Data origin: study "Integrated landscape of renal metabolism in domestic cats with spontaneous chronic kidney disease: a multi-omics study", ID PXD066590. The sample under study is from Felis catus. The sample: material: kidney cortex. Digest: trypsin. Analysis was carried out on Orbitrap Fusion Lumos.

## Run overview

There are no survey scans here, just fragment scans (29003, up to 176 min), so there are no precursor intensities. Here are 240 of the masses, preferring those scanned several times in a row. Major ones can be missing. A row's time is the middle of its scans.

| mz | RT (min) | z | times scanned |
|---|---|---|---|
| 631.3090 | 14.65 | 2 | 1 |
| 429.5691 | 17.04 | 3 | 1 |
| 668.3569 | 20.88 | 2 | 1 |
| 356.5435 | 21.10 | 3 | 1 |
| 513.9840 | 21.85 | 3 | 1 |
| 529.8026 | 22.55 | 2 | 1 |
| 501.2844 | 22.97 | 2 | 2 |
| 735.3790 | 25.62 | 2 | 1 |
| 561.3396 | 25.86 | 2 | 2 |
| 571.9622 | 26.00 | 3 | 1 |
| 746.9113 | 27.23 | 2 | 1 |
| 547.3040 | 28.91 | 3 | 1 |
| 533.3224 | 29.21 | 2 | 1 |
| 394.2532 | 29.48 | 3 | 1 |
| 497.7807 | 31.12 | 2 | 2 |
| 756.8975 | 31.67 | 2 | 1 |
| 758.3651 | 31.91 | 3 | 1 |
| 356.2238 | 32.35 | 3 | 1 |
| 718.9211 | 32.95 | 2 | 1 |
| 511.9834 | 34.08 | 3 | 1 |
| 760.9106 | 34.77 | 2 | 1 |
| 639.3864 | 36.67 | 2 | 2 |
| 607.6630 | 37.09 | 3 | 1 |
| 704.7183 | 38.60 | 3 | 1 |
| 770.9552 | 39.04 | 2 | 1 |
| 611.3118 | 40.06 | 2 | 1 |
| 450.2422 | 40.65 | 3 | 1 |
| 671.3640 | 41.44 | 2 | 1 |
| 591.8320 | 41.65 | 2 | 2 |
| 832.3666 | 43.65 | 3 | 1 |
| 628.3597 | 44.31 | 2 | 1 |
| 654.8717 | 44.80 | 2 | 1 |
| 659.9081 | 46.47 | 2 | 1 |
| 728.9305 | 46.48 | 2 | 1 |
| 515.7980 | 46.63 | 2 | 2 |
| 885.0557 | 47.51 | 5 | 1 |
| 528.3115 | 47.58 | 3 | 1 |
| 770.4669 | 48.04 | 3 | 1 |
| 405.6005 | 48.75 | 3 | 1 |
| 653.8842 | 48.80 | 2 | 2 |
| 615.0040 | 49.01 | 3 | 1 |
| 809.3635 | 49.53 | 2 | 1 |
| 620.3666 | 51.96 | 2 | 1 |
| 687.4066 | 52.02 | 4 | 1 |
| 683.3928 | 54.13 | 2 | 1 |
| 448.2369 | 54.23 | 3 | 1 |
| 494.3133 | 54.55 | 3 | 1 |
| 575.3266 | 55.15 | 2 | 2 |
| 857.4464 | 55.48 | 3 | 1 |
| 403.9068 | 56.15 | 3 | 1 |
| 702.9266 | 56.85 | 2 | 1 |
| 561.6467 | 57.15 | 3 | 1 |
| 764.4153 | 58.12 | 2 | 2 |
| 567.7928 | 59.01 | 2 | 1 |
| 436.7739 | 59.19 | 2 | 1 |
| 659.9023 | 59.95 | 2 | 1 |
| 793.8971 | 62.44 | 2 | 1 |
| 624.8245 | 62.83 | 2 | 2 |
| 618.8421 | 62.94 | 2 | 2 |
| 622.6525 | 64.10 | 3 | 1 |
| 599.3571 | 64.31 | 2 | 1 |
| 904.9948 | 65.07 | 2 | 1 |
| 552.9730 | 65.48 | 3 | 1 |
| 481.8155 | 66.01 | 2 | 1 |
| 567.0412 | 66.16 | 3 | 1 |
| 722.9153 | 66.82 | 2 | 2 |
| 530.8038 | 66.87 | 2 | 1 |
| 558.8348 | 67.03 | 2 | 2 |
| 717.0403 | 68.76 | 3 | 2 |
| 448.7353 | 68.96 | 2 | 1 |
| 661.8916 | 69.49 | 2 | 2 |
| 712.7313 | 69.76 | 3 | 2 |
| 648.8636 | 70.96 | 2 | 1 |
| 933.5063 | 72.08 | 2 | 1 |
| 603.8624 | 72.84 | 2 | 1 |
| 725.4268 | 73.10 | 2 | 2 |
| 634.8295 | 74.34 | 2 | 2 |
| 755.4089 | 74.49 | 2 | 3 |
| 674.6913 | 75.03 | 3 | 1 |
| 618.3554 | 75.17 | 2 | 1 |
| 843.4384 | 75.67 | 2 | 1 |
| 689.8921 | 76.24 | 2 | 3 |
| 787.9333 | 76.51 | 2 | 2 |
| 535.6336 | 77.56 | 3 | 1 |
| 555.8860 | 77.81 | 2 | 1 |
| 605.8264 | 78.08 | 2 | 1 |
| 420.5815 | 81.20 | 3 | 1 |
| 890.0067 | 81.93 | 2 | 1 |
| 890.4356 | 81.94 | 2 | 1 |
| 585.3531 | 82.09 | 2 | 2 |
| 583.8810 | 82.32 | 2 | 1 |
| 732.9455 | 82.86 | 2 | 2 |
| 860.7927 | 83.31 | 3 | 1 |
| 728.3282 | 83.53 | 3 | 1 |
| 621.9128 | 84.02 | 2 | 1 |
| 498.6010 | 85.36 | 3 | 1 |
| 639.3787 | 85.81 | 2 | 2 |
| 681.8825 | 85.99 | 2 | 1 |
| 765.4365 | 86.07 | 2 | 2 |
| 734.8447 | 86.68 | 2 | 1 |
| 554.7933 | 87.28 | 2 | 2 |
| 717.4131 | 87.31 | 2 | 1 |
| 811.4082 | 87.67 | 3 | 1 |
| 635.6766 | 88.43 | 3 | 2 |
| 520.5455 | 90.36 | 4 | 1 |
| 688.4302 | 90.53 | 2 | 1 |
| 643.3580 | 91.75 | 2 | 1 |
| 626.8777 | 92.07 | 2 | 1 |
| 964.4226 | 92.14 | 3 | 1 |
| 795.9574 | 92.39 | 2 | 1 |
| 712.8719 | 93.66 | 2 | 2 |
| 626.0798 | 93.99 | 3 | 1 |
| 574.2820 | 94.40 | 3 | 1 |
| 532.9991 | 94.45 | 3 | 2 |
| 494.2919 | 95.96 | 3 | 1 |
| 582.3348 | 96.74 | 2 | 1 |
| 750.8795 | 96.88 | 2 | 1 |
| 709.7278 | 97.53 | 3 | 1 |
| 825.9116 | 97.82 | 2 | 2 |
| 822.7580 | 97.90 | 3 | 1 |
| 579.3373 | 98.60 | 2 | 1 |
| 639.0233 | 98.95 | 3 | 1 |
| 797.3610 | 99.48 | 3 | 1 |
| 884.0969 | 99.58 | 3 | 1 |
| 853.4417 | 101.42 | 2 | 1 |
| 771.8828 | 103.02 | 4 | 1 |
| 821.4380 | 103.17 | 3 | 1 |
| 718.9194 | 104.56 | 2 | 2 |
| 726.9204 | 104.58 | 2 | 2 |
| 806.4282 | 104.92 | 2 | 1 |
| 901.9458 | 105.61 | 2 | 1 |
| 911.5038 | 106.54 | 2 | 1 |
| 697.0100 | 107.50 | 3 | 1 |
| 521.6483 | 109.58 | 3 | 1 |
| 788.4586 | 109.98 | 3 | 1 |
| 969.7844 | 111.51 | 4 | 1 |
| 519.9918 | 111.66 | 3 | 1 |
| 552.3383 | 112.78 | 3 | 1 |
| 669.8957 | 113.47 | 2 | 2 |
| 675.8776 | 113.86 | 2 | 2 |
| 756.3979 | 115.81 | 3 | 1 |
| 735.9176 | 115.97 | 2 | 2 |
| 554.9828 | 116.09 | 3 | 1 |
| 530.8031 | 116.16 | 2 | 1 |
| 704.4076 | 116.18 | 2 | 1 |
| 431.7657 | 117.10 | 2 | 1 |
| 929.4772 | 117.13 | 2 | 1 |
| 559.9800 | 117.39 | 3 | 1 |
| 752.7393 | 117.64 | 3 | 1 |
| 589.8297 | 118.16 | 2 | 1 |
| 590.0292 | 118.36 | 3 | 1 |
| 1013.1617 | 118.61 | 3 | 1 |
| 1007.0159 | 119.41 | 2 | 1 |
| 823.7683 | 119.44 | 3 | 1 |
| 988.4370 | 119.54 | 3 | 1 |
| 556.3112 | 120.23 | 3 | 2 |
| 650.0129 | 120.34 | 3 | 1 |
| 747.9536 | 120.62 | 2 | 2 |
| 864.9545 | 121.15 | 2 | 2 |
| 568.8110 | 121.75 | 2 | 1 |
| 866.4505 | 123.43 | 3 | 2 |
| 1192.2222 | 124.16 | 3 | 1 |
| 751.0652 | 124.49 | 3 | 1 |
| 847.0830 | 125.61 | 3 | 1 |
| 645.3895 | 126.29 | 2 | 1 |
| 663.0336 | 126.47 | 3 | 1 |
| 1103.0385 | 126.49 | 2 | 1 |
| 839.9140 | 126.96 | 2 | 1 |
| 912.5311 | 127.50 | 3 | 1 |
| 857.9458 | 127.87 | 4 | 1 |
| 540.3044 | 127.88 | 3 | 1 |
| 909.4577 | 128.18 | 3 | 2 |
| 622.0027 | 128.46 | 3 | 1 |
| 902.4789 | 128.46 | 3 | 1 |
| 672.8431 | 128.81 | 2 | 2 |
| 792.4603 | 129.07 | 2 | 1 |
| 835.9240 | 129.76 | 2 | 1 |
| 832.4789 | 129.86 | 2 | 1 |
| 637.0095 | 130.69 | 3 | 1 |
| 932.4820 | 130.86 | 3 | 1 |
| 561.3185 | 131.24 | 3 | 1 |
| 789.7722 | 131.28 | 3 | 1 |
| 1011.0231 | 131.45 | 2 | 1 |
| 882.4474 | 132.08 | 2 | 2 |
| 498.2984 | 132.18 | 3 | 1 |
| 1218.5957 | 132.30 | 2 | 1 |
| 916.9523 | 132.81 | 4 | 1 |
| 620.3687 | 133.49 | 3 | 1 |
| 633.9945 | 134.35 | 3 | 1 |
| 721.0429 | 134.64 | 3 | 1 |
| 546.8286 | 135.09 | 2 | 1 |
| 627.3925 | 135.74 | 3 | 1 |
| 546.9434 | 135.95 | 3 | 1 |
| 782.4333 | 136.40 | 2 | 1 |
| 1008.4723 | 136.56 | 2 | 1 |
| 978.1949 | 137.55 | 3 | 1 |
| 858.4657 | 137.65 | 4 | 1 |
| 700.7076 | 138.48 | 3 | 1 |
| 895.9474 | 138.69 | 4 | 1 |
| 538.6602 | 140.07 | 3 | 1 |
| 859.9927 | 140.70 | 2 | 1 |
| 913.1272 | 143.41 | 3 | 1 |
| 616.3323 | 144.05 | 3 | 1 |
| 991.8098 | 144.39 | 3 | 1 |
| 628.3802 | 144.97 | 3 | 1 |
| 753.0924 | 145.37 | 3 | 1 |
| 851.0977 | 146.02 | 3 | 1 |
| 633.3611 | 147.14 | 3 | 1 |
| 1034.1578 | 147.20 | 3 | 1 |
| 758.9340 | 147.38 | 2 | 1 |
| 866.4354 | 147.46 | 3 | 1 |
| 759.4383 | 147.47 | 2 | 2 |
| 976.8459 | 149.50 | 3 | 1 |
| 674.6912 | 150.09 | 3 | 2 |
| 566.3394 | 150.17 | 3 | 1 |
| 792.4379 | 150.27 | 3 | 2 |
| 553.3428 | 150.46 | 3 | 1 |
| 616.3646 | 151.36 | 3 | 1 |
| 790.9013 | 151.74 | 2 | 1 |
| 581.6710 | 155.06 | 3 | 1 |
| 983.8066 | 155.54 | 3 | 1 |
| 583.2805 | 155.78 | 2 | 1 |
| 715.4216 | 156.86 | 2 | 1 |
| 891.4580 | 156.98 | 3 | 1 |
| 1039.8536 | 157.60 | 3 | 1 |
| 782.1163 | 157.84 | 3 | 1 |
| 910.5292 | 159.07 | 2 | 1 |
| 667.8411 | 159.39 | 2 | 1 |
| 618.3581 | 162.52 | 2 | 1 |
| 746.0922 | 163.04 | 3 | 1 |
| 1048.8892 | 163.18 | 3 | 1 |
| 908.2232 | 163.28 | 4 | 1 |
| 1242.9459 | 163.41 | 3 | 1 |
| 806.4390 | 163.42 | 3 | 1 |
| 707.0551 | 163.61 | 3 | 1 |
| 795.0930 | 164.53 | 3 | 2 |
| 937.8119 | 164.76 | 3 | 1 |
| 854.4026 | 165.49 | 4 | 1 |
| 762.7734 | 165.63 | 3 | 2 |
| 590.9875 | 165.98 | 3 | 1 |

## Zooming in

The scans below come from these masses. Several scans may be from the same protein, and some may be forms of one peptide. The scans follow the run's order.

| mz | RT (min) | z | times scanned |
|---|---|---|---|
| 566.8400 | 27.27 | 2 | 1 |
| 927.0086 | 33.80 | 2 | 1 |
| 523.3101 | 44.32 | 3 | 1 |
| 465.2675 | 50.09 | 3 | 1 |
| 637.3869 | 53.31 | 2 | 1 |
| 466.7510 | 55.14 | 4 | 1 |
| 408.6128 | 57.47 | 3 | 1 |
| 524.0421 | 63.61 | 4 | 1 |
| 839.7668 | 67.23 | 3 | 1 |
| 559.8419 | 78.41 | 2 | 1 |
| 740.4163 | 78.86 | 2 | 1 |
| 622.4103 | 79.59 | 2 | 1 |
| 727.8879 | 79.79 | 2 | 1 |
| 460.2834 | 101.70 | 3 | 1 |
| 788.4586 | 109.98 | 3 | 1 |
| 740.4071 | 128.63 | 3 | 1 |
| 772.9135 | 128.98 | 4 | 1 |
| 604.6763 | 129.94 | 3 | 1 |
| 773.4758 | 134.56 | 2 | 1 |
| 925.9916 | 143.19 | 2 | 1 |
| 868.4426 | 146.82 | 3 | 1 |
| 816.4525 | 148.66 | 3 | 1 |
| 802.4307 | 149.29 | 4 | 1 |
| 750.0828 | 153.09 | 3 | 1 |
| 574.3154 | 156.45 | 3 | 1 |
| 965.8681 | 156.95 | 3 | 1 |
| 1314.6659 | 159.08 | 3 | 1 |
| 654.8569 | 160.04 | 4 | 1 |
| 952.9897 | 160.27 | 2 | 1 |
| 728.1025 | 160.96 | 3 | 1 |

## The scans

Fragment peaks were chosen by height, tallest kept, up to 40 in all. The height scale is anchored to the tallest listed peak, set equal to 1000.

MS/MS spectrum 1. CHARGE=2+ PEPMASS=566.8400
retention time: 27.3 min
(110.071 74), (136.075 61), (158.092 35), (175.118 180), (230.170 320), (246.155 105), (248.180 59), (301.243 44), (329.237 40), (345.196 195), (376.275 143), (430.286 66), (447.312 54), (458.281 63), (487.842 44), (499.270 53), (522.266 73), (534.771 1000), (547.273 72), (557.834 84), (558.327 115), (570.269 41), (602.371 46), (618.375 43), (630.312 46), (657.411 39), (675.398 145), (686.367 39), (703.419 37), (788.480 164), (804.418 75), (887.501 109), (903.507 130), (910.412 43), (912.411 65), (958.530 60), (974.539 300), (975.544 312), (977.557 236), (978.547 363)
Explained peaks: [(376.275, "y1"), (447.312, "y2"), (618.375, "y4"), (675.398, "y5"), (788.480, "y6"), (345.196, "b1"), (458.281, "b2"), (686.367, "b5"), (430.286, "a2"), (557.834, "prec-H2O++"), (558.327, "prec-NH3++"), (230.170, "intact tag")]
ID: [+229.1629]-DLGGNAK[+229.1629], 98%

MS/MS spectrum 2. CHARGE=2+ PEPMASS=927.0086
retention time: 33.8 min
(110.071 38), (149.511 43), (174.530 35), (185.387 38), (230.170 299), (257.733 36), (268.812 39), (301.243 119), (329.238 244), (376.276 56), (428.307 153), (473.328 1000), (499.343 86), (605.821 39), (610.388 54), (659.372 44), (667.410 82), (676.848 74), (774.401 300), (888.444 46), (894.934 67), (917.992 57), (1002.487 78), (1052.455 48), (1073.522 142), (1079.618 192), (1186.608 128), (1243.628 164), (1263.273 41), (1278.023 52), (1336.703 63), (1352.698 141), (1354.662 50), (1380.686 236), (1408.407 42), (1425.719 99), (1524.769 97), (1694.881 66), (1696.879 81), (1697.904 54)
Explained peaks: [(376.276, "y1"), (473.328, "y2"), (610.388, "y3"), (667.410, "y4"), (1079.618, "y10"), (1354.662, "y12"), (1425.719, "y13"), (1524.769, "y14"), (329.238, "b1"), (428.307, "b2"), (499.343, "b3"), (659.372, "b4"), (774.401, "b5"), (888.444, "b7"), (1002.487, "b9"), (1073.522, "b10"), (1186.608, "b11"), (1243.628, "b12"), (1380.686, "b13"), (301.243, "a1"), (1352.698, "a13"), (110.071, "imm H"), (230.170, "intact tag")]
ID: [+229.1629]-VVAC[+57.0215]DGGGGALGHPK[+229.1629], 99%

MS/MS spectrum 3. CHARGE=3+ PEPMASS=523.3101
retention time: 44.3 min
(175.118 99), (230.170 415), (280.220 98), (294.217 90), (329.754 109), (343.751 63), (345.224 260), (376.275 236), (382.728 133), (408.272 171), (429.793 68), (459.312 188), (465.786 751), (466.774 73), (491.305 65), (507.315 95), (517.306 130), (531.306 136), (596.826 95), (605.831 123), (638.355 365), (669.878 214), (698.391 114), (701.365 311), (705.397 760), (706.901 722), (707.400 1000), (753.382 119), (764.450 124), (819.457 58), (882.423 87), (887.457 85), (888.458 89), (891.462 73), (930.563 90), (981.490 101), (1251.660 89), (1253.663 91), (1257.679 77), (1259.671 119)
Explained peaks: [(376.275, "y1"), (507.315, "y2"), (638.355, "y3"), (753.382, "y4"), (981.490, "y6"), (294.217, "b1++"), (408.272, "b3++"), (930.563, "b4"), (465.786, "b4++"), (531.306, "b5++"), (596.826, "b6++"), (517.306, "prec-H2O+++"), (230.170, "intact tag")]
ID: [+229.1629]-K[+229.1629]EVDMMK[+229.1629], 95%

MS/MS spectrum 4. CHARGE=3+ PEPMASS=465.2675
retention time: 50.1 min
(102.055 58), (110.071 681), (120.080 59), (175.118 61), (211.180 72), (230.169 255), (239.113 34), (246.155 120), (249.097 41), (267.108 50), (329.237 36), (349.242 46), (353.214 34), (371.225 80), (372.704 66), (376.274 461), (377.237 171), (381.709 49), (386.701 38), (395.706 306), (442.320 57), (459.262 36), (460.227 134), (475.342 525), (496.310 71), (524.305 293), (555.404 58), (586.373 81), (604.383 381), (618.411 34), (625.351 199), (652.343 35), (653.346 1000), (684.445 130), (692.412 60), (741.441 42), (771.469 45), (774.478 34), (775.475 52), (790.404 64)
Explained peaks: no assignments
ID: none found

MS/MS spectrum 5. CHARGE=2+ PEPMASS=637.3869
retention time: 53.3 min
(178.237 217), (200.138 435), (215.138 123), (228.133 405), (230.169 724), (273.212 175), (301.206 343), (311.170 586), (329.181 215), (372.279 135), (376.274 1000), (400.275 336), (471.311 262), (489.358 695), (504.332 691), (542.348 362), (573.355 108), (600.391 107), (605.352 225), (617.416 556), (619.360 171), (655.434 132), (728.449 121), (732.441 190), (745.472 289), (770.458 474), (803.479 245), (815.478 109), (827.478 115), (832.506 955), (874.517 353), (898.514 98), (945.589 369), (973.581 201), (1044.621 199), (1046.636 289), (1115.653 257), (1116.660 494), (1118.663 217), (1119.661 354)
Explained peaks: [(376.274, "y1"), (489.358, "y2"), (617.416, "y3"), (745.472, "y4"), (832.506, "y5"), (945.589, "y6"), (1046.636, "y7"), (228.133, "b2"), (329.181, "b3"), (600.391, "y3-NH3"), (728.449, "y4-NH3"), (815.478, "y5-NH3"), (311.170, "b3-H2O"), (200.138, "a2"), (215.138, "internal LT"), (230.169, "intact tag")]
ID: NLTLSQQLK[+229.1629], 99%

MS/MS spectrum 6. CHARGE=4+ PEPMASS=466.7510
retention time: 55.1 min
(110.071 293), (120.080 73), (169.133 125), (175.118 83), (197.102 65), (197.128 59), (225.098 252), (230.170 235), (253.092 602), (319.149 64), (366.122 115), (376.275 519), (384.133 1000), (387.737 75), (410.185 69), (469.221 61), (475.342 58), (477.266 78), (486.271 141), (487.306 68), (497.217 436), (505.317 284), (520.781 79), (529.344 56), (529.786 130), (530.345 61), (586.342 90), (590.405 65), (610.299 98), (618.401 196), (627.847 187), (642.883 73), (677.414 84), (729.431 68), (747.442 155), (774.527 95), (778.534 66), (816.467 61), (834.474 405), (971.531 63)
Explained peaks: [(376.275, "y1"), (505.317, "y2"), (618.401, "y3"), (747.442, "y4"), (834.474, "y5"), (971.531, "y6"), (486.271, "y6++"), (529.786, "y7++"), (627.847, "y9++"), (253.092, "b2"), (384.133, "b3"), (497.217, "b4"), (610.299, "b5"), (487.306, "y2-H2O"), (729.431, "y4-H2O"), (816.467, "y5-H2O"), (477.266, "y6-H2O++"), (520.781, "y7-H2O++"), (366.122, "b3-H2O"), (225.098, "a2"), (469.221, "a4"), (169.133, "internal PV-CO"), (197.128, "internal PV"), (110.071, "imm H"), (230.170, "intact tag")]
ID: DHMLIPVSHSELEK[+229.1629], 99%

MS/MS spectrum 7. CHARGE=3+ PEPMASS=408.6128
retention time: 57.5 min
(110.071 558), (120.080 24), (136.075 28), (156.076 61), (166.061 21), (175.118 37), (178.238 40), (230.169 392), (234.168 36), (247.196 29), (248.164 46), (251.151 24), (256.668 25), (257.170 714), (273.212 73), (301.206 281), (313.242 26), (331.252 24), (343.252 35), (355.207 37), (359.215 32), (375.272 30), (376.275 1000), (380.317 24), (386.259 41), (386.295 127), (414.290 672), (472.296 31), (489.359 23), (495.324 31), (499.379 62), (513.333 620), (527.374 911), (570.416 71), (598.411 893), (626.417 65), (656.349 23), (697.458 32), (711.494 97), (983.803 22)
Explained peaks: [(376.275, "y1"), (513.333, "y2"), (257.170, "y2++"), (626.417, "y3"), (697.458, "y4"), (343.252, "b1"), (527.374, "b3"), (598.411, "b4"), (711.494, "b5"), (495.324, "y2-H2O"), (499.379, "a3"), (570.416, "a4"), (251.151, "internal LH"), (110.071, "imm H"), (230.169, "intact tag")]
ID: [+229.1629]-LLAALHK[+229.1629], 85% or [+229.1629]-LALALHK[+229.1629], 10%
These differ by one swap of neighbours.

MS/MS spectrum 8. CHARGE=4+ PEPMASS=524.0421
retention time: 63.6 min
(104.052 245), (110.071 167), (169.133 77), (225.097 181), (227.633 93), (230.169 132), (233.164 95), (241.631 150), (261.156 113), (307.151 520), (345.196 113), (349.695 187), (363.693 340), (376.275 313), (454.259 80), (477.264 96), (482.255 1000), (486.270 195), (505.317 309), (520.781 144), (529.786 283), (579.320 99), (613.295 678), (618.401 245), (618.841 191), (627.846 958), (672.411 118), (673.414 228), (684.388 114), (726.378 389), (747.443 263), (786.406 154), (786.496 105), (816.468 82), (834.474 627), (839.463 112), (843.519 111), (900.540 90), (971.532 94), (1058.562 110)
Compared with scan 6, the neutral mass is about 229.16 Da heavier. The peaks in common include that scan's y2, y3, y4, y5, y6, y6++, y7++ and y9++. Moved by the same mass: that scan's b2 to 482.255, b3 to 613.295, b4 to 726.378, b5 to 839.463.
Explained peaks: [(376.275, "y1"), (505.317, "y2"), (618.401, "y3"), (747.443, "y4"), (834.474, "y5"), (971.532, "y6"), (486.270, "y6++"), (1058.562, "y7"), (529.786, "y7++"), (579.320, "y8++"), (627.846, "y9++"), (684.388, "y10++"), (345.196, "b1"), (482.255, "b2"), (241.631, "b2++"), (613.295, "b3"), (307.151, "b3++"), (726.378, "b4"), (363.693, "b4++"), (839.463, "b5"), (816.468, "y5-H2O"), (477.264, "y6-H2O++"), (520.781, "y7-H2O++"), (618.841, "y9-H2O++"), (454.259, "a2"), (225.097, "internal SH"), (104.052, "imm M"), (110.071, "imm H"), (230.169, "intact tag")]
ID: [+229.1629]-DHMLIPVSHSELEK[+229.1629], 99%

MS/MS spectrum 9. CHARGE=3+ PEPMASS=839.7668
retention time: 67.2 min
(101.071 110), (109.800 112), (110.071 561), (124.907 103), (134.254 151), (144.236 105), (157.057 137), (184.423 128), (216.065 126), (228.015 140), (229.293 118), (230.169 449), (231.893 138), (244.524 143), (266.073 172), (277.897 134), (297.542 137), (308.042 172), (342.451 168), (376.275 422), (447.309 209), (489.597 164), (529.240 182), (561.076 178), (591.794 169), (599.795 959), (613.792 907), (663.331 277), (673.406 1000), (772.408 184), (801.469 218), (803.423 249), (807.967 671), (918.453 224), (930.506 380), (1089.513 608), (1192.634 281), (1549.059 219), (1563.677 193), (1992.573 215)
Explained peaks: [(376.275, "y1"), (447.309, "y2"), (673.406, "y4"), (801.469, "y5"), (930.506, "y6"), (1192.634, "y8"), (803.423, "b5"), (918.453, "b6"), (1089.513, "b8"), (613.792, "b9++"), (663.331, "b10++"), (101.071, "imm Q"), (110.071, "imm H"), (230.169, "intact tag")]
ID: [+229.1629]-SNVC[+57.0215]IN[+0.9840]GNHVYVEQPEAK[+229.1629], 98%

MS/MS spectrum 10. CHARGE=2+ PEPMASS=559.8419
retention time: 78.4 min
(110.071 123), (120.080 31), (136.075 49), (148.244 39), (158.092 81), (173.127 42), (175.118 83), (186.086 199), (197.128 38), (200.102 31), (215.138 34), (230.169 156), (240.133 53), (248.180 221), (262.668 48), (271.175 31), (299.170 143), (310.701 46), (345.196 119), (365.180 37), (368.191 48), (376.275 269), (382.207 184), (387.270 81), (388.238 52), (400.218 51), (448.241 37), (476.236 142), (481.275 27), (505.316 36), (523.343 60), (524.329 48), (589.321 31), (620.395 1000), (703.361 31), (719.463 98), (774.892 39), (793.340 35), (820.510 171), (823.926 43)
Explained peaks: [(376.275, "y1"), (523.343, "y2"), (620.395, "y3"), (719.463, "y4"), (820.510, "y5"), (186.086, "b2"), (299.170, "b3"), (400.218, "b4"), (382.207, "b4-H2O"), (481.275, "b5-H2O"), (158.092, "a2"), (271.175, "a3"), (197.128, "internal VP"), (215.138, "internal IT"), (120.080, "imm F"), (230.169, "intact tag")]
ID: NAITVPFK[+229.1629], 99%

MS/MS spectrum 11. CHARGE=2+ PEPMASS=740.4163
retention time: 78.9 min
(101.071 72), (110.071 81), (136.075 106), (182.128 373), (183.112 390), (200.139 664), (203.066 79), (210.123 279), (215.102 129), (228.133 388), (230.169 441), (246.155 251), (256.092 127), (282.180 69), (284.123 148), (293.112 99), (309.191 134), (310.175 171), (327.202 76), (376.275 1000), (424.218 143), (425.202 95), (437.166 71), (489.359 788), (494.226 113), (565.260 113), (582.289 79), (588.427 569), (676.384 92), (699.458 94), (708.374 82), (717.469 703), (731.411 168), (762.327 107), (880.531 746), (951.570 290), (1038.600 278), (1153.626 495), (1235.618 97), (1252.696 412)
Explained peaks: [(376.275, "y1"), (489.359, "y2"), (588.427, "y3"), (717.469, "y4"), (880.531, "y5"), (951.570, "y6"), (1038.600, "y7"), (1153.626, "y8"), (1252.696, "y9"), (676.384, "y10++"), (228.133, "b2"), (327.202, "b3"), (699.458, "y4-H2O"), (210.123, "b2-H2O"), (309.191, "b3-H2O"), (310.175, "b3-NH3"), (424.218, "b4-H2O"), (425.202, "b4-NH3"), (582.289, "b6-H2O"), (101.071, "a1"), (200.139, "a2"), (731.411, "prec-H2O++"), (203.066, "internal DS"), (215.102, "internal VD"), (293.112, "internal YE"), (437.166, "internal DSAY"), (136.075, "imm Y"), (230.169, "intact tag")]
ID: QVVDSAYEVIK[+229.1629], 99%

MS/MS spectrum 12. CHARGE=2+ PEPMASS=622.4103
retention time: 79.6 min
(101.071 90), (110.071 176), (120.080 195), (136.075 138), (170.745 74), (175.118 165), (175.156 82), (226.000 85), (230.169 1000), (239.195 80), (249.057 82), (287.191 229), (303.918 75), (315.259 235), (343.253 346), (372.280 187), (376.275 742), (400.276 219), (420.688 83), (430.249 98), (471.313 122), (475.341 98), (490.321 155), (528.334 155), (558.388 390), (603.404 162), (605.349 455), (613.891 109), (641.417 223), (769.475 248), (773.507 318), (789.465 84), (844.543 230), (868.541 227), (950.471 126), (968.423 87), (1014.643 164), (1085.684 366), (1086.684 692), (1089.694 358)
Explained peaks: [(376.275, "y1"), (475.341, "y2"), (603.404, "y3"), (773.507, "y5"), (844.543, "y6"), (287.191, "b1"), (400.276, "b2"), (471.313, "b3"), (528.334, "b4"), (641.417, "b5"), (769.475, "b6"), (868.541, "b7"), (372.280, "a2"), (613.891, "prec-NH3++"), (101.071, "imm Q"), (230.169, "intact tag")]
ID: [+229.1629]-GLAGLQVK[+229.1629], 99%

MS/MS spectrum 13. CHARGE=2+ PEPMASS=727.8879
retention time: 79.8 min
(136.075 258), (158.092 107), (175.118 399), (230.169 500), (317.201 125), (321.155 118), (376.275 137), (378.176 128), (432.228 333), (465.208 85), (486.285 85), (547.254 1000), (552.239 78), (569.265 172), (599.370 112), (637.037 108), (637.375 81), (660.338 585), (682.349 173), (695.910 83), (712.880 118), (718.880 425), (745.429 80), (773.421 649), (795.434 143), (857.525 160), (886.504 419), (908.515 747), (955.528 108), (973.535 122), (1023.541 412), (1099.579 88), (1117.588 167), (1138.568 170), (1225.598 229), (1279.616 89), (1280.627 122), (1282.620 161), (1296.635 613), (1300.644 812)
Explained peaks: [(175.118, "y1"), (569.265, "y5"), (682.349, "y6"), (795.434, "y7"), (908.515, "y8"), (1023.541, "y9"), (1138.568, "y10"), (317.201, "b1"), (432.228, "b2"), (547.254, "b3"), (660.338, "b4"), (773.421, "b5"), (886.504, "b6"), (973.535, "b7"), (1117.588, "b9"), (158.092, "y1-NH3"), (321.155, "y2-NH3"), (378.176, "y3-NH3"), (465.208, "y4-NH3"), (552.239, "y5-NH3"), (955.528, "b7-H2O"), (1099.579, "b9-H2O"), (745.429, "a5"), (718.880, "prec-H2O++"), (136.075, "imm Y"), (230.169, "intact tag")]
ID: [+229.1629]-SDDIILSSGYR, 99%

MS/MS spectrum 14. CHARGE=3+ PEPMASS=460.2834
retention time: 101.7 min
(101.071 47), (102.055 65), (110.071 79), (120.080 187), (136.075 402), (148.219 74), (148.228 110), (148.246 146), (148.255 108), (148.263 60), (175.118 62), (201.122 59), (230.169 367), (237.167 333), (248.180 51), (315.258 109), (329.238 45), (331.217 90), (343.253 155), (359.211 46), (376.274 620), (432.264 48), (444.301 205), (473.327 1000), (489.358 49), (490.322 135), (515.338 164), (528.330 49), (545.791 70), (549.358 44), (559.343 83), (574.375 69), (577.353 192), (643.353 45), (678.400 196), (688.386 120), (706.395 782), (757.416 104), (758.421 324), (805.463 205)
Explained peaks: [(376.274, "y1"), (473.327, "y2"), (237.167, "y2++"), (574.375, "y3"), (343.253, "b1"), (490.322, "b2"), (577.353, "b3"), (706.395, "b4"), (805.463, "b5"), (559.343, "b3-H2O"), (688.386, "b4-H2O"), (315.258, "a1"), (549.358, "a3"), (678.400, "a4"), (201.122, "internal VT"), (102.055, "imm E"), (120.080, "imm F"), (230.169, "intact tag")]
ID: [+229.1629]-IFSEVTPK[+229.1629], 99%

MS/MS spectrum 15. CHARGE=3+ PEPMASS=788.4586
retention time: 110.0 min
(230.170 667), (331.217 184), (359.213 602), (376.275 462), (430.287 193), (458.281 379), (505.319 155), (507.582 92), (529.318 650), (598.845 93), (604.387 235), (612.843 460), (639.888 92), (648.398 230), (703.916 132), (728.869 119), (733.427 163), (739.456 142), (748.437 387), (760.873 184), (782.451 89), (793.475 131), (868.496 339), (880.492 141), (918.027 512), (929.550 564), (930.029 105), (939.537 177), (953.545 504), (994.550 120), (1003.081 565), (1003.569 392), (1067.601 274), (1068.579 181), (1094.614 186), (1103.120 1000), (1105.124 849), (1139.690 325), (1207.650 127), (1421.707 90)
Explained peaks: [(376.275, "y1"), (505.319, "y2"), (604.387, "y3"), (733.427, "y4"), (929.550, "y6"), (1139.690, "y8"), (648.398, "y9++"), (748.437, "y11++"), (918.027, "y14++"), (953.545, "y15++"), (1003.081, "y16++"), (359.213, "b1"), (458.281, "b2"), (529.318, "b3"), (739.456, "b5"), (868.496, "b6"), (939.537, "b7"), (1068.579, "b8"), (612.843, "b9++"), (880.492, "b14++"), (930.029, "b15++"), (994.550, "b16++"), (639.888, "y9-NH3++"), (703.916, "y10-H2O++"), (1207.650, "b9-NH3"), (331.217, "a1"), (430.287, "a2"), (782.451, "prec-H2O+++"), (230.170, "intact tag")]
ID: [+229.1629]-EVAPLEAERPLPVEVEK[+229.1629], 99%

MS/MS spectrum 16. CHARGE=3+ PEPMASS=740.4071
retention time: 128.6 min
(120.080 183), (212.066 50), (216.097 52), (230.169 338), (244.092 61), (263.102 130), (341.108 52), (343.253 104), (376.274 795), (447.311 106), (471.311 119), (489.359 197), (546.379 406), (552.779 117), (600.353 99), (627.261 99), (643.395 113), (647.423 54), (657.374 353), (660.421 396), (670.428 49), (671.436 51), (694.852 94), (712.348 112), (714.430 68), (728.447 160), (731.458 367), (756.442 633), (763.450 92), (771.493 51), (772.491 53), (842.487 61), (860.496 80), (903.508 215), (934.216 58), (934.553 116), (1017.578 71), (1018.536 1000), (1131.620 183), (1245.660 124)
Explained peaks: [(376.274, "y1"), (489.359, "y2"), (546.379, "y3"), (660.421, "y4"), (731.458, "y5"), (860.496, "y6"), (343.253, "b1"), (471.311, "b2"), (600.353, "b3"), (657.374, "b4"), (756.442, "b5"), (903.508, "b6"), (1018.536, "b7"), (1131.620, "b8"), (1245.660, "b9"), (643.395, "y4-NH3"), (714.430, "y5-NH3"), (842.487, "y6-H2O"), (728.447, "a5"), (216.097, "internal NE-CO"), (244.092, "internal NE"), (263.102, "internal FD"), (120.080, "imm F"), (230.169, "intact tag")]
ID: [+229.1629]-IQEGVFDINNEANGIK[+229.1629], 99%

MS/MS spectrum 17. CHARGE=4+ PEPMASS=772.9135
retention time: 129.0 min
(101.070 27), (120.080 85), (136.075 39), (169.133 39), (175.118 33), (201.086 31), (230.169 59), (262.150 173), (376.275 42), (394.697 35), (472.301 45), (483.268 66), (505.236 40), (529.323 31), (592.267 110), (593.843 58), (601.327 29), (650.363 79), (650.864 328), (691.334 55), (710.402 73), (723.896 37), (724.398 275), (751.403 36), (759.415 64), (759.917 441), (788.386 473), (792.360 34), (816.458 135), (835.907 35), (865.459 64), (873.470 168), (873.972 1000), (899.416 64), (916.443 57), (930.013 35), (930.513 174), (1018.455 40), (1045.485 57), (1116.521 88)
Explained peaks: [(175.118, "y1"), (262.150, "y2"), (505.236, "y5"), (592.267, "y6"), (691.334, "y7"), (788.386, "y8"), (394.697, "y8++"), (916.443, "y9"), (1045.485, "y10"), (1116.521, "y11"), (472.301, "b4++"), (529.323, "b5++"), (593.843, "b6++"), (650.864, "b7++"), (724.398, "b8++"), (759.917, "b9++"), (816.458, "b10++"), (873.972, "b11++"), (930.513, "b12++"), (899.416, "y9-NH3"), (751.403, "b9-NH3++"), (865.459, "b11-NH3++"), (201.086, "internal AE"), (101.070, "imm Q"), (120.080, "imm F"), (230.169, "intact tag")]
ID: [+229.1629]-QK[+229.1629]EVNENFAIDLIAEQPVSGADSR, 99%

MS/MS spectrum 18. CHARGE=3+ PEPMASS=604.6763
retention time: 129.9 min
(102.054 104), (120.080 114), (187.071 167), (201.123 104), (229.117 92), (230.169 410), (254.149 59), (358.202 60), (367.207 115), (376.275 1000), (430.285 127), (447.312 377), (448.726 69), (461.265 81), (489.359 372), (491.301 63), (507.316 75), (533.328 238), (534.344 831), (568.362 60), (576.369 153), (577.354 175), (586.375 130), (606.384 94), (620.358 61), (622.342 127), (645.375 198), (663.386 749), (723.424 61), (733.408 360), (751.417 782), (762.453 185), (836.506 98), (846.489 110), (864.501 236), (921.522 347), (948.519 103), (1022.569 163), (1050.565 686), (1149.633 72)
Explained peaks: [(376.275, "y1"), (447.312, "y2"), (534.344, "y3"), (663.386, "y4"), (762.453, "y5"), (948.519, "y7"), (430.285, "b2"), (577.354, "b3"), (751.417, "b5"), (864.501, "b6"), (921.522, "b7"), (1050.565, "b8"), (1149.633, "b9"), (645.375, "y4-H2O"), (733.408, "b5-H2O"), (846.489, "b6-H2O"), (723.424, "a5"), (836.506, "a6"), (1022.569, "a8"), (187.071, "internal GE"), (201.123, "internal SI"), (229.117, "internal EV"), (102.054, "imm E"), (120.080, "imm F"), (230.169, "intact tag")]
ID: [+229.1629]-SLFSSIGEVESAK[+229.1629], 99%

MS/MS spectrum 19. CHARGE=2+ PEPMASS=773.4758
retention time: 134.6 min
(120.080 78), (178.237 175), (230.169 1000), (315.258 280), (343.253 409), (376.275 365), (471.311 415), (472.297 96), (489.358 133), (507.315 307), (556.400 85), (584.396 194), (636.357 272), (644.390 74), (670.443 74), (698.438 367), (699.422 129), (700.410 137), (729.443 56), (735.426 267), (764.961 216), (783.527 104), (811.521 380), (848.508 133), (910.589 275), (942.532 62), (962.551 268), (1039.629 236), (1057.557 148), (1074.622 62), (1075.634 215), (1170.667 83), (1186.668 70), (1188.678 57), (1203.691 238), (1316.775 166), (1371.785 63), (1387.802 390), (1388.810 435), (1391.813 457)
Explained peaks: [(376.275, "y1"), (507.315, "y2"), (636.357, "y3"), (735.426, "y4"), (848.508, "y5"), (962.551, "y6"), (1075.634, "y7"), (1203.691, "y8"), (343.253, "b1"), (471.311, "b2"), (584.396, "b3"), (698.438, "b4"), (811.521, "b5"), (910.589, "b6"), (1039.629, "b7"), (1170.667, "b8"), (1186.668, "y8-NH3"), (315.258, "a1"), (556.400, "a3"), (670.443, "a4"), (783.527, "a5"), (764.961, "prec-NH3++"), (230.169, "intact tag")]
ID: [+229.1629]-LQLNLVEMK[+229.1629], 99%

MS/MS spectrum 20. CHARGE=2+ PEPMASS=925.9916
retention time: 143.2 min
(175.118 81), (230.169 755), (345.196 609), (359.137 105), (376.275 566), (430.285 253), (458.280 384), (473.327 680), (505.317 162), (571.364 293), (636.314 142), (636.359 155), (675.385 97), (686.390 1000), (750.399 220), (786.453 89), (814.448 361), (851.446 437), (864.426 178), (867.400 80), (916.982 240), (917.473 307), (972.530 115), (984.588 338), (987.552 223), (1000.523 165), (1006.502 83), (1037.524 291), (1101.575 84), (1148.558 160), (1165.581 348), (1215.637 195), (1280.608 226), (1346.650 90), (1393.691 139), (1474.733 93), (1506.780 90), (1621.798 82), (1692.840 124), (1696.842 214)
Explained peaks: [(376.275, "y1"), (505.317, "y2"), (636.359, "y3"), (750.399, "y4"), (851.446, "y5"), (1037.524, "y6"), (1165.581, "y7"), (1280.608, "y8"), (1393.691, "y9"), (1506.780, "y10"), (345.196, "b1"), (458.280, "b2"), (571.364, "b3"), (686.390, "b4"), (814.448, "b5"), (1000.523, "b6"), (1101.575, "b7"), (1346.650, "b9"), (1148.558, "y7-NH3"), (430.285, "a2"), (786.453, "a5"), (972.530, "a6"), (916.982, "prec-H2O++"), (917.473, "prec-NH3++"), (230.169, "intact tag")]
ID: [+229.1629]-DILDQWTNMEK[+229.1629], 99%

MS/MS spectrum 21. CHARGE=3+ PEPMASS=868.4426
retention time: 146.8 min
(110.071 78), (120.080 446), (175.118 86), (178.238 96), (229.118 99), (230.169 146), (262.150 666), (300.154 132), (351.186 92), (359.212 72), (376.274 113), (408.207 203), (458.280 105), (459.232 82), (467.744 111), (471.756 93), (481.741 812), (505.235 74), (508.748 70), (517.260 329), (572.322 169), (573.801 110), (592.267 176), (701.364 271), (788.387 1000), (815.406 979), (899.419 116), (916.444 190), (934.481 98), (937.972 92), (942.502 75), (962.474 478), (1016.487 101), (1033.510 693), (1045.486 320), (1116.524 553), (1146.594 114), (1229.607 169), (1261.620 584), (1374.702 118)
Relative to scan 17, this peptide measures about 485.32 Da lighter. Recurring here: that scan's y1, y2, y5, y6, y8, y9, y10 and y11.
Explained peaks: [(175.118, "y1"), (262.150, "y2"), (505.235, "y5"), (592.267, "y6"), (788.387, "y8"), (916.444, "y9"), (1045.486, "y10"), (1116.524, "y11"), (1229.607, "y12"), (359.212, "b1"), (458.280, "b2"), (572.322, "b3"), (701.364, "b4"), (815.406, "b5"), (962.474, "b6"), (1033.510, "b7"), (1146.594, "b8"), (1261.620, "b9"), (1374.702, "b10"), (899.419, "y9-NH3"), (934.481, "a6"), (229.118, "internal ID"), (300.154, "internal AID"), (120.080, "imm F"), (230.169, "intact tag")]
ID: [+229.1629]-EVNENFAIDLIAEQPVSGADSR, 99%

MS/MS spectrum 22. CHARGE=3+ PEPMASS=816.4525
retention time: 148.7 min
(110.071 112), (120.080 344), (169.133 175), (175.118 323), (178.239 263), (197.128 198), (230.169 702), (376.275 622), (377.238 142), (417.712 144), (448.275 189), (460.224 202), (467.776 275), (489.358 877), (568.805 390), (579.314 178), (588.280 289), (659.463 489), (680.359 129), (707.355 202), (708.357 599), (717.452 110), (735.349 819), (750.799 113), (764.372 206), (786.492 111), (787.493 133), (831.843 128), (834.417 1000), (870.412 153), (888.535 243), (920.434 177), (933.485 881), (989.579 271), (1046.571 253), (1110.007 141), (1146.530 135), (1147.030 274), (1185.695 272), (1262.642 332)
Explained peaks: [(376.275, "y1"), (489.358, "y2"), (659.463, "y4"), (888.535, "y6"), (989.579, "y7"), (1185.695, "y9"), (460.224, "b2"), (588.280, "b3"), (735.349, "b4"), (834.417, "b5"), (933.485, "b6"), (1046.571, "b7"), (1262.642, "b9"), (707.355, "a4"), (169.133, "internal PV-CO"), (197.128, "internal PV"), (120.080, "imm F"), (230.169, "intact tag")]
ID: [+229.1629]-DDQFVVITDPVTNDGILK[+229.1629], 99%

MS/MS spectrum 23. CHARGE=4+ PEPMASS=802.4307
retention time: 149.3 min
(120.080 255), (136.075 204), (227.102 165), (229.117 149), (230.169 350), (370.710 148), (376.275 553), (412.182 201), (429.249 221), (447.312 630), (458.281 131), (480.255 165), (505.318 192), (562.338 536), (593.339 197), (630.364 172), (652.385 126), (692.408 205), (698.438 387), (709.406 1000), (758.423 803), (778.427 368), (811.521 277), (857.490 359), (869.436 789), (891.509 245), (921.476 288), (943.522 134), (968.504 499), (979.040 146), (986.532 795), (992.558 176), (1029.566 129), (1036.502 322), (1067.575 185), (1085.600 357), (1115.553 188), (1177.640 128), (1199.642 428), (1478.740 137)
Explained peaks: [(480.255, "y4"), (593.339, "y5"), (692.408, "y6"), (921.476, "y9"), (1036.502, "y10"), (698.438, "b4"), (811.521, "b5"), (943.522, "b12++"), (979.040, "b13++"), (1029.566, "b14++"), (120.080, "imm F"), (230.169, "intact tag")]
ID: [+229.1629]-LQLNLVEMK[+229.1629]DENATLDGGDVLFTGR, 90%

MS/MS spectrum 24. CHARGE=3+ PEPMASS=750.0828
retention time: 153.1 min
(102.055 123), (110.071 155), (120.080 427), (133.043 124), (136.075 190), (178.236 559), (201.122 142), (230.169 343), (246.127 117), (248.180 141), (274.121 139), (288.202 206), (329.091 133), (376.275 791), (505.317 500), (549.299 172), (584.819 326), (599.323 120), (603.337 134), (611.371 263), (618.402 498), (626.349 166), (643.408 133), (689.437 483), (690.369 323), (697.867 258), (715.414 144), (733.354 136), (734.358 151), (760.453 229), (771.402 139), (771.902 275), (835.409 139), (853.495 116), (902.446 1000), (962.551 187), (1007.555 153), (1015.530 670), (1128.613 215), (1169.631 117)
Explained peaks: [(376.275, "y1"), (505.317, "y2"), (618.402, "y3"), (689.437, "y4"), (962.551, "y6"), (603.337, "b3"), (690.369, "b4"), (902.446, "b6"), (1015.530, "b7"), (1128.613, "b8"), (201.122, "internal LS"), (246.127, "internal C[+57.0215]L-CO"), (274.121, "internal C[+57.0215]L"), (102.055, "imm E"), (133.043, "imm C(cam)"), (230.169, "intact tag")]
ID: [+229.1629]-MELSPDLISAC[+57.0215]LALEK[+229.1629], 99%

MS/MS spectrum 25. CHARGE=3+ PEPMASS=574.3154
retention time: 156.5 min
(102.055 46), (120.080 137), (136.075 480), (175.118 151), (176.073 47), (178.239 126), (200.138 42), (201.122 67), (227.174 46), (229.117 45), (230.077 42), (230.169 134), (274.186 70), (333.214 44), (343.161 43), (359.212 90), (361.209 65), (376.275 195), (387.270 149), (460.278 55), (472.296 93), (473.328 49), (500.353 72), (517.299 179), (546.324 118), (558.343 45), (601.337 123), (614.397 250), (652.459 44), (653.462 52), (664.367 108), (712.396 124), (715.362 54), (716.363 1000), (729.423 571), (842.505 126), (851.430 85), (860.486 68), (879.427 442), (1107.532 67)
Explained peaks: [(175.118, "y1"), (274.186, "y2"), (387.270, "y3"), (500.353, "y4"), (614.397, "y5"), (729.423, "y6"), (842.505, "y7"), (359.212, "b1"), (472.296, "b2"), (601.337, "b3"), (716.363, "b4"), (879.427, "b5"), (1107.532, "b7"), (712.396, "y6-NH3"), (851.430, "a5"), (201.122, "internal ID-CO"), (227.174, "internal LL"), (229.117, "internal ID"), (230.077, "internal DN"), (343.161, "internal IDN"), (102.055, "imm E"), (136.075, "imm Y"), (230.169, "intact tag")]
ID: [+229.1629]-ELEDYIDNLLVR, 99%

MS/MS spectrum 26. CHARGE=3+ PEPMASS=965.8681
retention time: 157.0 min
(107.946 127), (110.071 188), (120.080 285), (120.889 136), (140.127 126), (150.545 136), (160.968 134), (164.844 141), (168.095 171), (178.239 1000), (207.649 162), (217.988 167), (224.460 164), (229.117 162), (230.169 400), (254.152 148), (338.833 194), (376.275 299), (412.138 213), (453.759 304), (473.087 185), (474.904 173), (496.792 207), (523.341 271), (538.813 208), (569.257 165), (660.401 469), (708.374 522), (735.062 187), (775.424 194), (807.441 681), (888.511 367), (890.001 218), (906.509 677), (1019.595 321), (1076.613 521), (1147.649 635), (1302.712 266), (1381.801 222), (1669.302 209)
Explained peaks: [(376.275, "y1"), (523.341, "y2"), (660.401, "y3"), (775.424, "y4"), (888.511, "y5"), (1302.712, "y9"), (708.374, "b4"), (807.441, "b5"), (906.509, "b6"), (1019.595, "b7"), (1076.613, "b8"), (1147.649, "b9"), (229.117, "internal EV"), (110.071, "imm H"), (120.080, "imm F"), (230.169, "intact tag")]
ID: [+229.1629]-YVSEVVIGAPYSVTAELLDHFK[+229.1629], 99%

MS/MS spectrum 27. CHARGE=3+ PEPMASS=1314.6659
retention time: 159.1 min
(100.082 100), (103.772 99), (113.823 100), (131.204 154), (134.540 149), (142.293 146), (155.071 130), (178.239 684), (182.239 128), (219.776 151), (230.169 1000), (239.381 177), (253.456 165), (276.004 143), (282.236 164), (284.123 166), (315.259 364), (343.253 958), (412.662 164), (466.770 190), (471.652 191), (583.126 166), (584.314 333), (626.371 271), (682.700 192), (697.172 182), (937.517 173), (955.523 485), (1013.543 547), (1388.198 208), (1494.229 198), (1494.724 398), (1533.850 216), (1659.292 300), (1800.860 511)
Explained peaks: [(584.314, "y6"), (1013.543, "y19++"), (1388.198, "y25++"), (1494.229, "y27++"), (343.253, "b1"), (626.371, "b4"), (955.523, "b7"), (937.517, "b7-H2O"), (315.259, "a1"), (284.123, "internal PAD"), (230.169, "intact tag"), (1494.724, "y27++ M+1")]
ID: [+229.1629]-LPADESLPDC[+57.0215]VFVEDVAVVC[+57.0215]EETALITRPGAPSR, 60% or another sequence or form, 40%

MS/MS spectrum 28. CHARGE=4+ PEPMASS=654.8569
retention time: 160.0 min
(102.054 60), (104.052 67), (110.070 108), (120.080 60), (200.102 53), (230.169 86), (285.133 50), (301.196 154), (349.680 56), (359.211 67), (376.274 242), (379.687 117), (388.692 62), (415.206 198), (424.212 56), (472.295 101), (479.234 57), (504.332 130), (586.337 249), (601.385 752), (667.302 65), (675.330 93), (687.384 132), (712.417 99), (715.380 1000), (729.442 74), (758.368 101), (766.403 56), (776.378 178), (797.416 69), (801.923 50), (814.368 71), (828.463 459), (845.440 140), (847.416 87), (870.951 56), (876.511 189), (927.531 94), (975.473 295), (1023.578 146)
Explained peaks: [(376.274, "y1"), (504.332, "y2"), (601.385, "y3"), (301.196, "y3++"), (729.442, "y4"), (876.511, "y5"), (1023.578, "y6"), (766.403, "y10++"), (801.923, "y11++"), (845.440, "y12++"), (359.211, "b1"), (472.295, "b2"), (586.337, "b3"), (715.380, "b4"), (828.463, "b5"), (927.531, "b6"), (797.416, "b12++"), (870.951, "b13++"), (712.417, "y4-NH3"), (687.384, "a4"), (285.133, "internal HF"), (102.054, "imm E"), (110.070, "imm H"), (120.080, "imm F"), (230.169, "intact tag")]
ID: [+229.1629]-ELNELVSAIEEHFFQPQK[+229.1629], 99%

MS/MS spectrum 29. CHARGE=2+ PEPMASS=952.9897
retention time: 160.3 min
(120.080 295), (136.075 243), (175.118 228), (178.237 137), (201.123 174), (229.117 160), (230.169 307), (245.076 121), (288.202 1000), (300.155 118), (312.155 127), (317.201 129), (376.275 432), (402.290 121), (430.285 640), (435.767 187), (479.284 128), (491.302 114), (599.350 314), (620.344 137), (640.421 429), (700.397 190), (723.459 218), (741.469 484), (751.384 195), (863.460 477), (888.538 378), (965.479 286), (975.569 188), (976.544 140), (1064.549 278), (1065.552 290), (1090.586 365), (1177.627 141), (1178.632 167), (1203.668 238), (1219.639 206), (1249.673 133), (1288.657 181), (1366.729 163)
Explained peaks: [(376.275, "y1"), (491.302, "y2"), (620.344, "y3"), (751.384, "y4"), (965.479, "y6"), (1064.549, "y7"), (1177.627, "y8"), (229.117, "b2"), (300.155, "b3"), (201.123, "a2"), (230.169, "intact tag"), (1065.552, "y7 M+1"), (1178.632, "y8 M+1")]
ID: DLADELALVDVMEDK[+229.1629], 99%

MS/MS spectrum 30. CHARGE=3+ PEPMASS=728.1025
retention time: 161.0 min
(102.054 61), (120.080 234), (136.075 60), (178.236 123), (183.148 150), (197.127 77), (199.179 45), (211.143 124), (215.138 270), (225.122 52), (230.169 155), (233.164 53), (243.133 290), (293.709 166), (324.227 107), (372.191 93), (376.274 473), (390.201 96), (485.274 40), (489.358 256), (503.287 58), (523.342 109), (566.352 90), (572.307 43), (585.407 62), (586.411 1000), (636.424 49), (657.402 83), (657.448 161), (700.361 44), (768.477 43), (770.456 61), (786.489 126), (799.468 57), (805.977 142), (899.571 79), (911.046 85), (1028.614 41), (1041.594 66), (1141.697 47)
Explained peaks: [(376.274, "y1"), (489.358, "y2"), (586.411, "y3"), (293.709, "y3++"), (657.448, "y4"), (786.489, "y5"), (899.571, "y6"), (1028.614, "y7"), (1141.697, "y8"), (243.133, "b2"), (390.201, "b3"), (503.287, "b4"), (1041.594, "b9"), (768.477, "y5-H2O"), (225.122, "b2-H2O"), (372.191, "b3-H2O"), (485.274, "b4-H2O"), (572.307, "b5-H2O"), (700.361, "b6-H2O"), (102.054, "a1"), (215.138, "a2"), (183.148, "internal PI-CO"), (211.143, "internal PI"), (324.227, "internal PIL"), (566.352, "internal PILLE"), (120.080, "imm F"), (230.169, "intact tag")]
ID: EIFLSQPILLELEAPLK[+229.1629], 99%

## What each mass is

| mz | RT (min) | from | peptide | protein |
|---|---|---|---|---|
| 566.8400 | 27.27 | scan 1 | [+229.1629]-DLGGNAK[+229.1629] | IDH3A |
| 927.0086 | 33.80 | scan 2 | [+229.1629]-VVAC[+57.0215]DGGGGALGHPK[+229.1629] | NDUFS6 |
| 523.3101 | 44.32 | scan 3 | [+229.1629]-K[+229.1629]EVDMMK[+229.1629] | DDAH1 |
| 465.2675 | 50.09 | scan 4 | unknown | - |
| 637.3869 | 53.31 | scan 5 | NLTLSQQLK[+229.1629] | PGM2 |
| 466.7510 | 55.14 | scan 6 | DHMLIPVSHSELEK[+229.1629] | DDAH1 |
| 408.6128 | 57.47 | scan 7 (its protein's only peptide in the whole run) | [+229.1629]-LLAALHK[+229.1629] | Tumor necrosis factor receptor superfamily member 1A (A0ABI7W6N9) (rests on one peptide) |
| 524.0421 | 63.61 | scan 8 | [+229.1629]-DHMLIPVSHSELEK[+229.1629] | DDAH1 |
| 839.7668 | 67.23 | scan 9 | [+229.1629]-SNVC[+57.0215]IN[+0.9840]GNHVYVEQPEAK[+229.1629] | RAB11FIP1 |
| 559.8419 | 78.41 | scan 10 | NAITVPFK[+229.1629] | PURB |
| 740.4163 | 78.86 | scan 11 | QVVDSAYEVIK[+229.1629] | LDHA |
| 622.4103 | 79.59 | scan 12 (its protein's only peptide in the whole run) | [+229.1629]-GLAGLQVK[+229.1629] | FAM185A (rests on one peptide) |
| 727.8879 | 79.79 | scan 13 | [+229.1629]-SDDIILSSGYR | ACSM3 |
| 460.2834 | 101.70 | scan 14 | [+229.1629]-IFSEVTPK[+229.1629] | SIRT2 |
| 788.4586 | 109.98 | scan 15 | [+229.1629]-EVAPLEAERPLPVEVEK[+229.1629] | HDGF |
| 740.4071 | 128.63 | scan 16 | [+229.1629]-IQEGVFDINNEANGIK[+229.1629] | ATP5MC3 |
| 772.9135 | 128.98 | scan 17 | [+229.1629]-QK[+229.1629]EVNENFAIDLIAEQPVSGADSR | NDUFS6 |
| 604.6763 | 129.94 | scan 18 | [+229.1629]-SLFSSIGEVESAK[+229.1629] | ELAVL1 |
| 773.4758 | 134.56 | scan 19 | [+229.1629]-LQLNLVEMK[+229.1629] | DDAH1 |
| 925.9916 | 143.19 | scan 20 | [+229.1629]-DILDQWTNMEK[+229.1629] | ACSM3 |
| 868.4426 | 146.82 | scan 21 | [+229.1629]-EVNENFAIDLIAEQPVSGADSR | NDUFS6 |
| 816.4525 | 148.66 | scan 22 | [+229.1629]-DDQFVVITDPVTNDGILK[+229.1629] | CDH1 |
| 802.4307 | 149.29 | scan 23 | [+229.1629]-LQLNLVEMK[+229.1629]DENATLDGGDVLFTGR | DDAH1 |
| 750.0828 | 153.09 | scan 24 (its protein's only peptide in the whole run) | [+229.1629]-MELSPDLISAC[+57.0215]LALEK[+229.1629] | KANK2 (rests on one peptide) |
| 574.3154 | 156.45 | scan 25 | [+229.1629]-ELEDYIDNLLVR | RAB11FIP1 |
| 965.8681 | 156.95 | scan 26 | [+229.1629]-YVSEVVIGAPYSVTAELLDHFK[+229.1629] | PCYT2 |
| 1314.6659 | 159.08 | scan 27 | [+229.1629]-LPADESLPDC[+57.0215]VFVEDVAVVC[+57.0215]EETALITRPGAPSR (uncertain) | DDAH1, if the peptide is right |
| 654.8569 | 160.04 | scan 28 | [+229.1629]-ELNELVSAIEEHFFQPQK[+229.1629] | PGM2 |
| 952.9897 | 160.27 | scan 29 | DLADELALVDVMEDK[+229.1629] | LDHA |
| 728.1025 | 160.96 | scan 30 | EIFLSQPILLELEAPLK[+229.1629] | PPP1CB |

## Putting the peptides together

- Scans 2, 17 and 21: 3 peptides of NADH dehydrogenase [ubiquinone] iron-sulfur protein 6, mitochondrial (NDUFS6, A0ABI7VNU6). These scans cover residues 60-98 of its 125 residues.
- Scans 3, 6, 8, 19 and 23: 4 peptides of Dimethylargininase (DDAH1, A0ABI7YPM5). These scans cover residues 100-106, 112-136 and 254-267 of its 374 residues. Scan 27 may belong here too.
- Scans 5 and 28: 2 peptides of Phosphoglucomutase 2 (PGM2, A0ABI7YVM4). These scans cover residues 458-466 and 587-604 of its 612 residues.
- Scans 9 and 25: 2 peptides of RAB11 family interacting protein 1 (RAB11FIP1, A0ABI7XWJ8). These scans cover residues 318-335 and 1245-1256 of its 1278 residues.
- Scans 11 and 29: 2 peptides of L-lactate dehydrogenase (LDHA, A0ABI7YCM0). These scans cover residues 72-86 and 262-272 of its 361 residues.
- Scans 13 and 20: 2 peptides of medium-chain acyl-CoA ligase (ACSM3, A0ABI7Z0V5). These scans cover residues 63-73 and 477-487 of its 586 residues.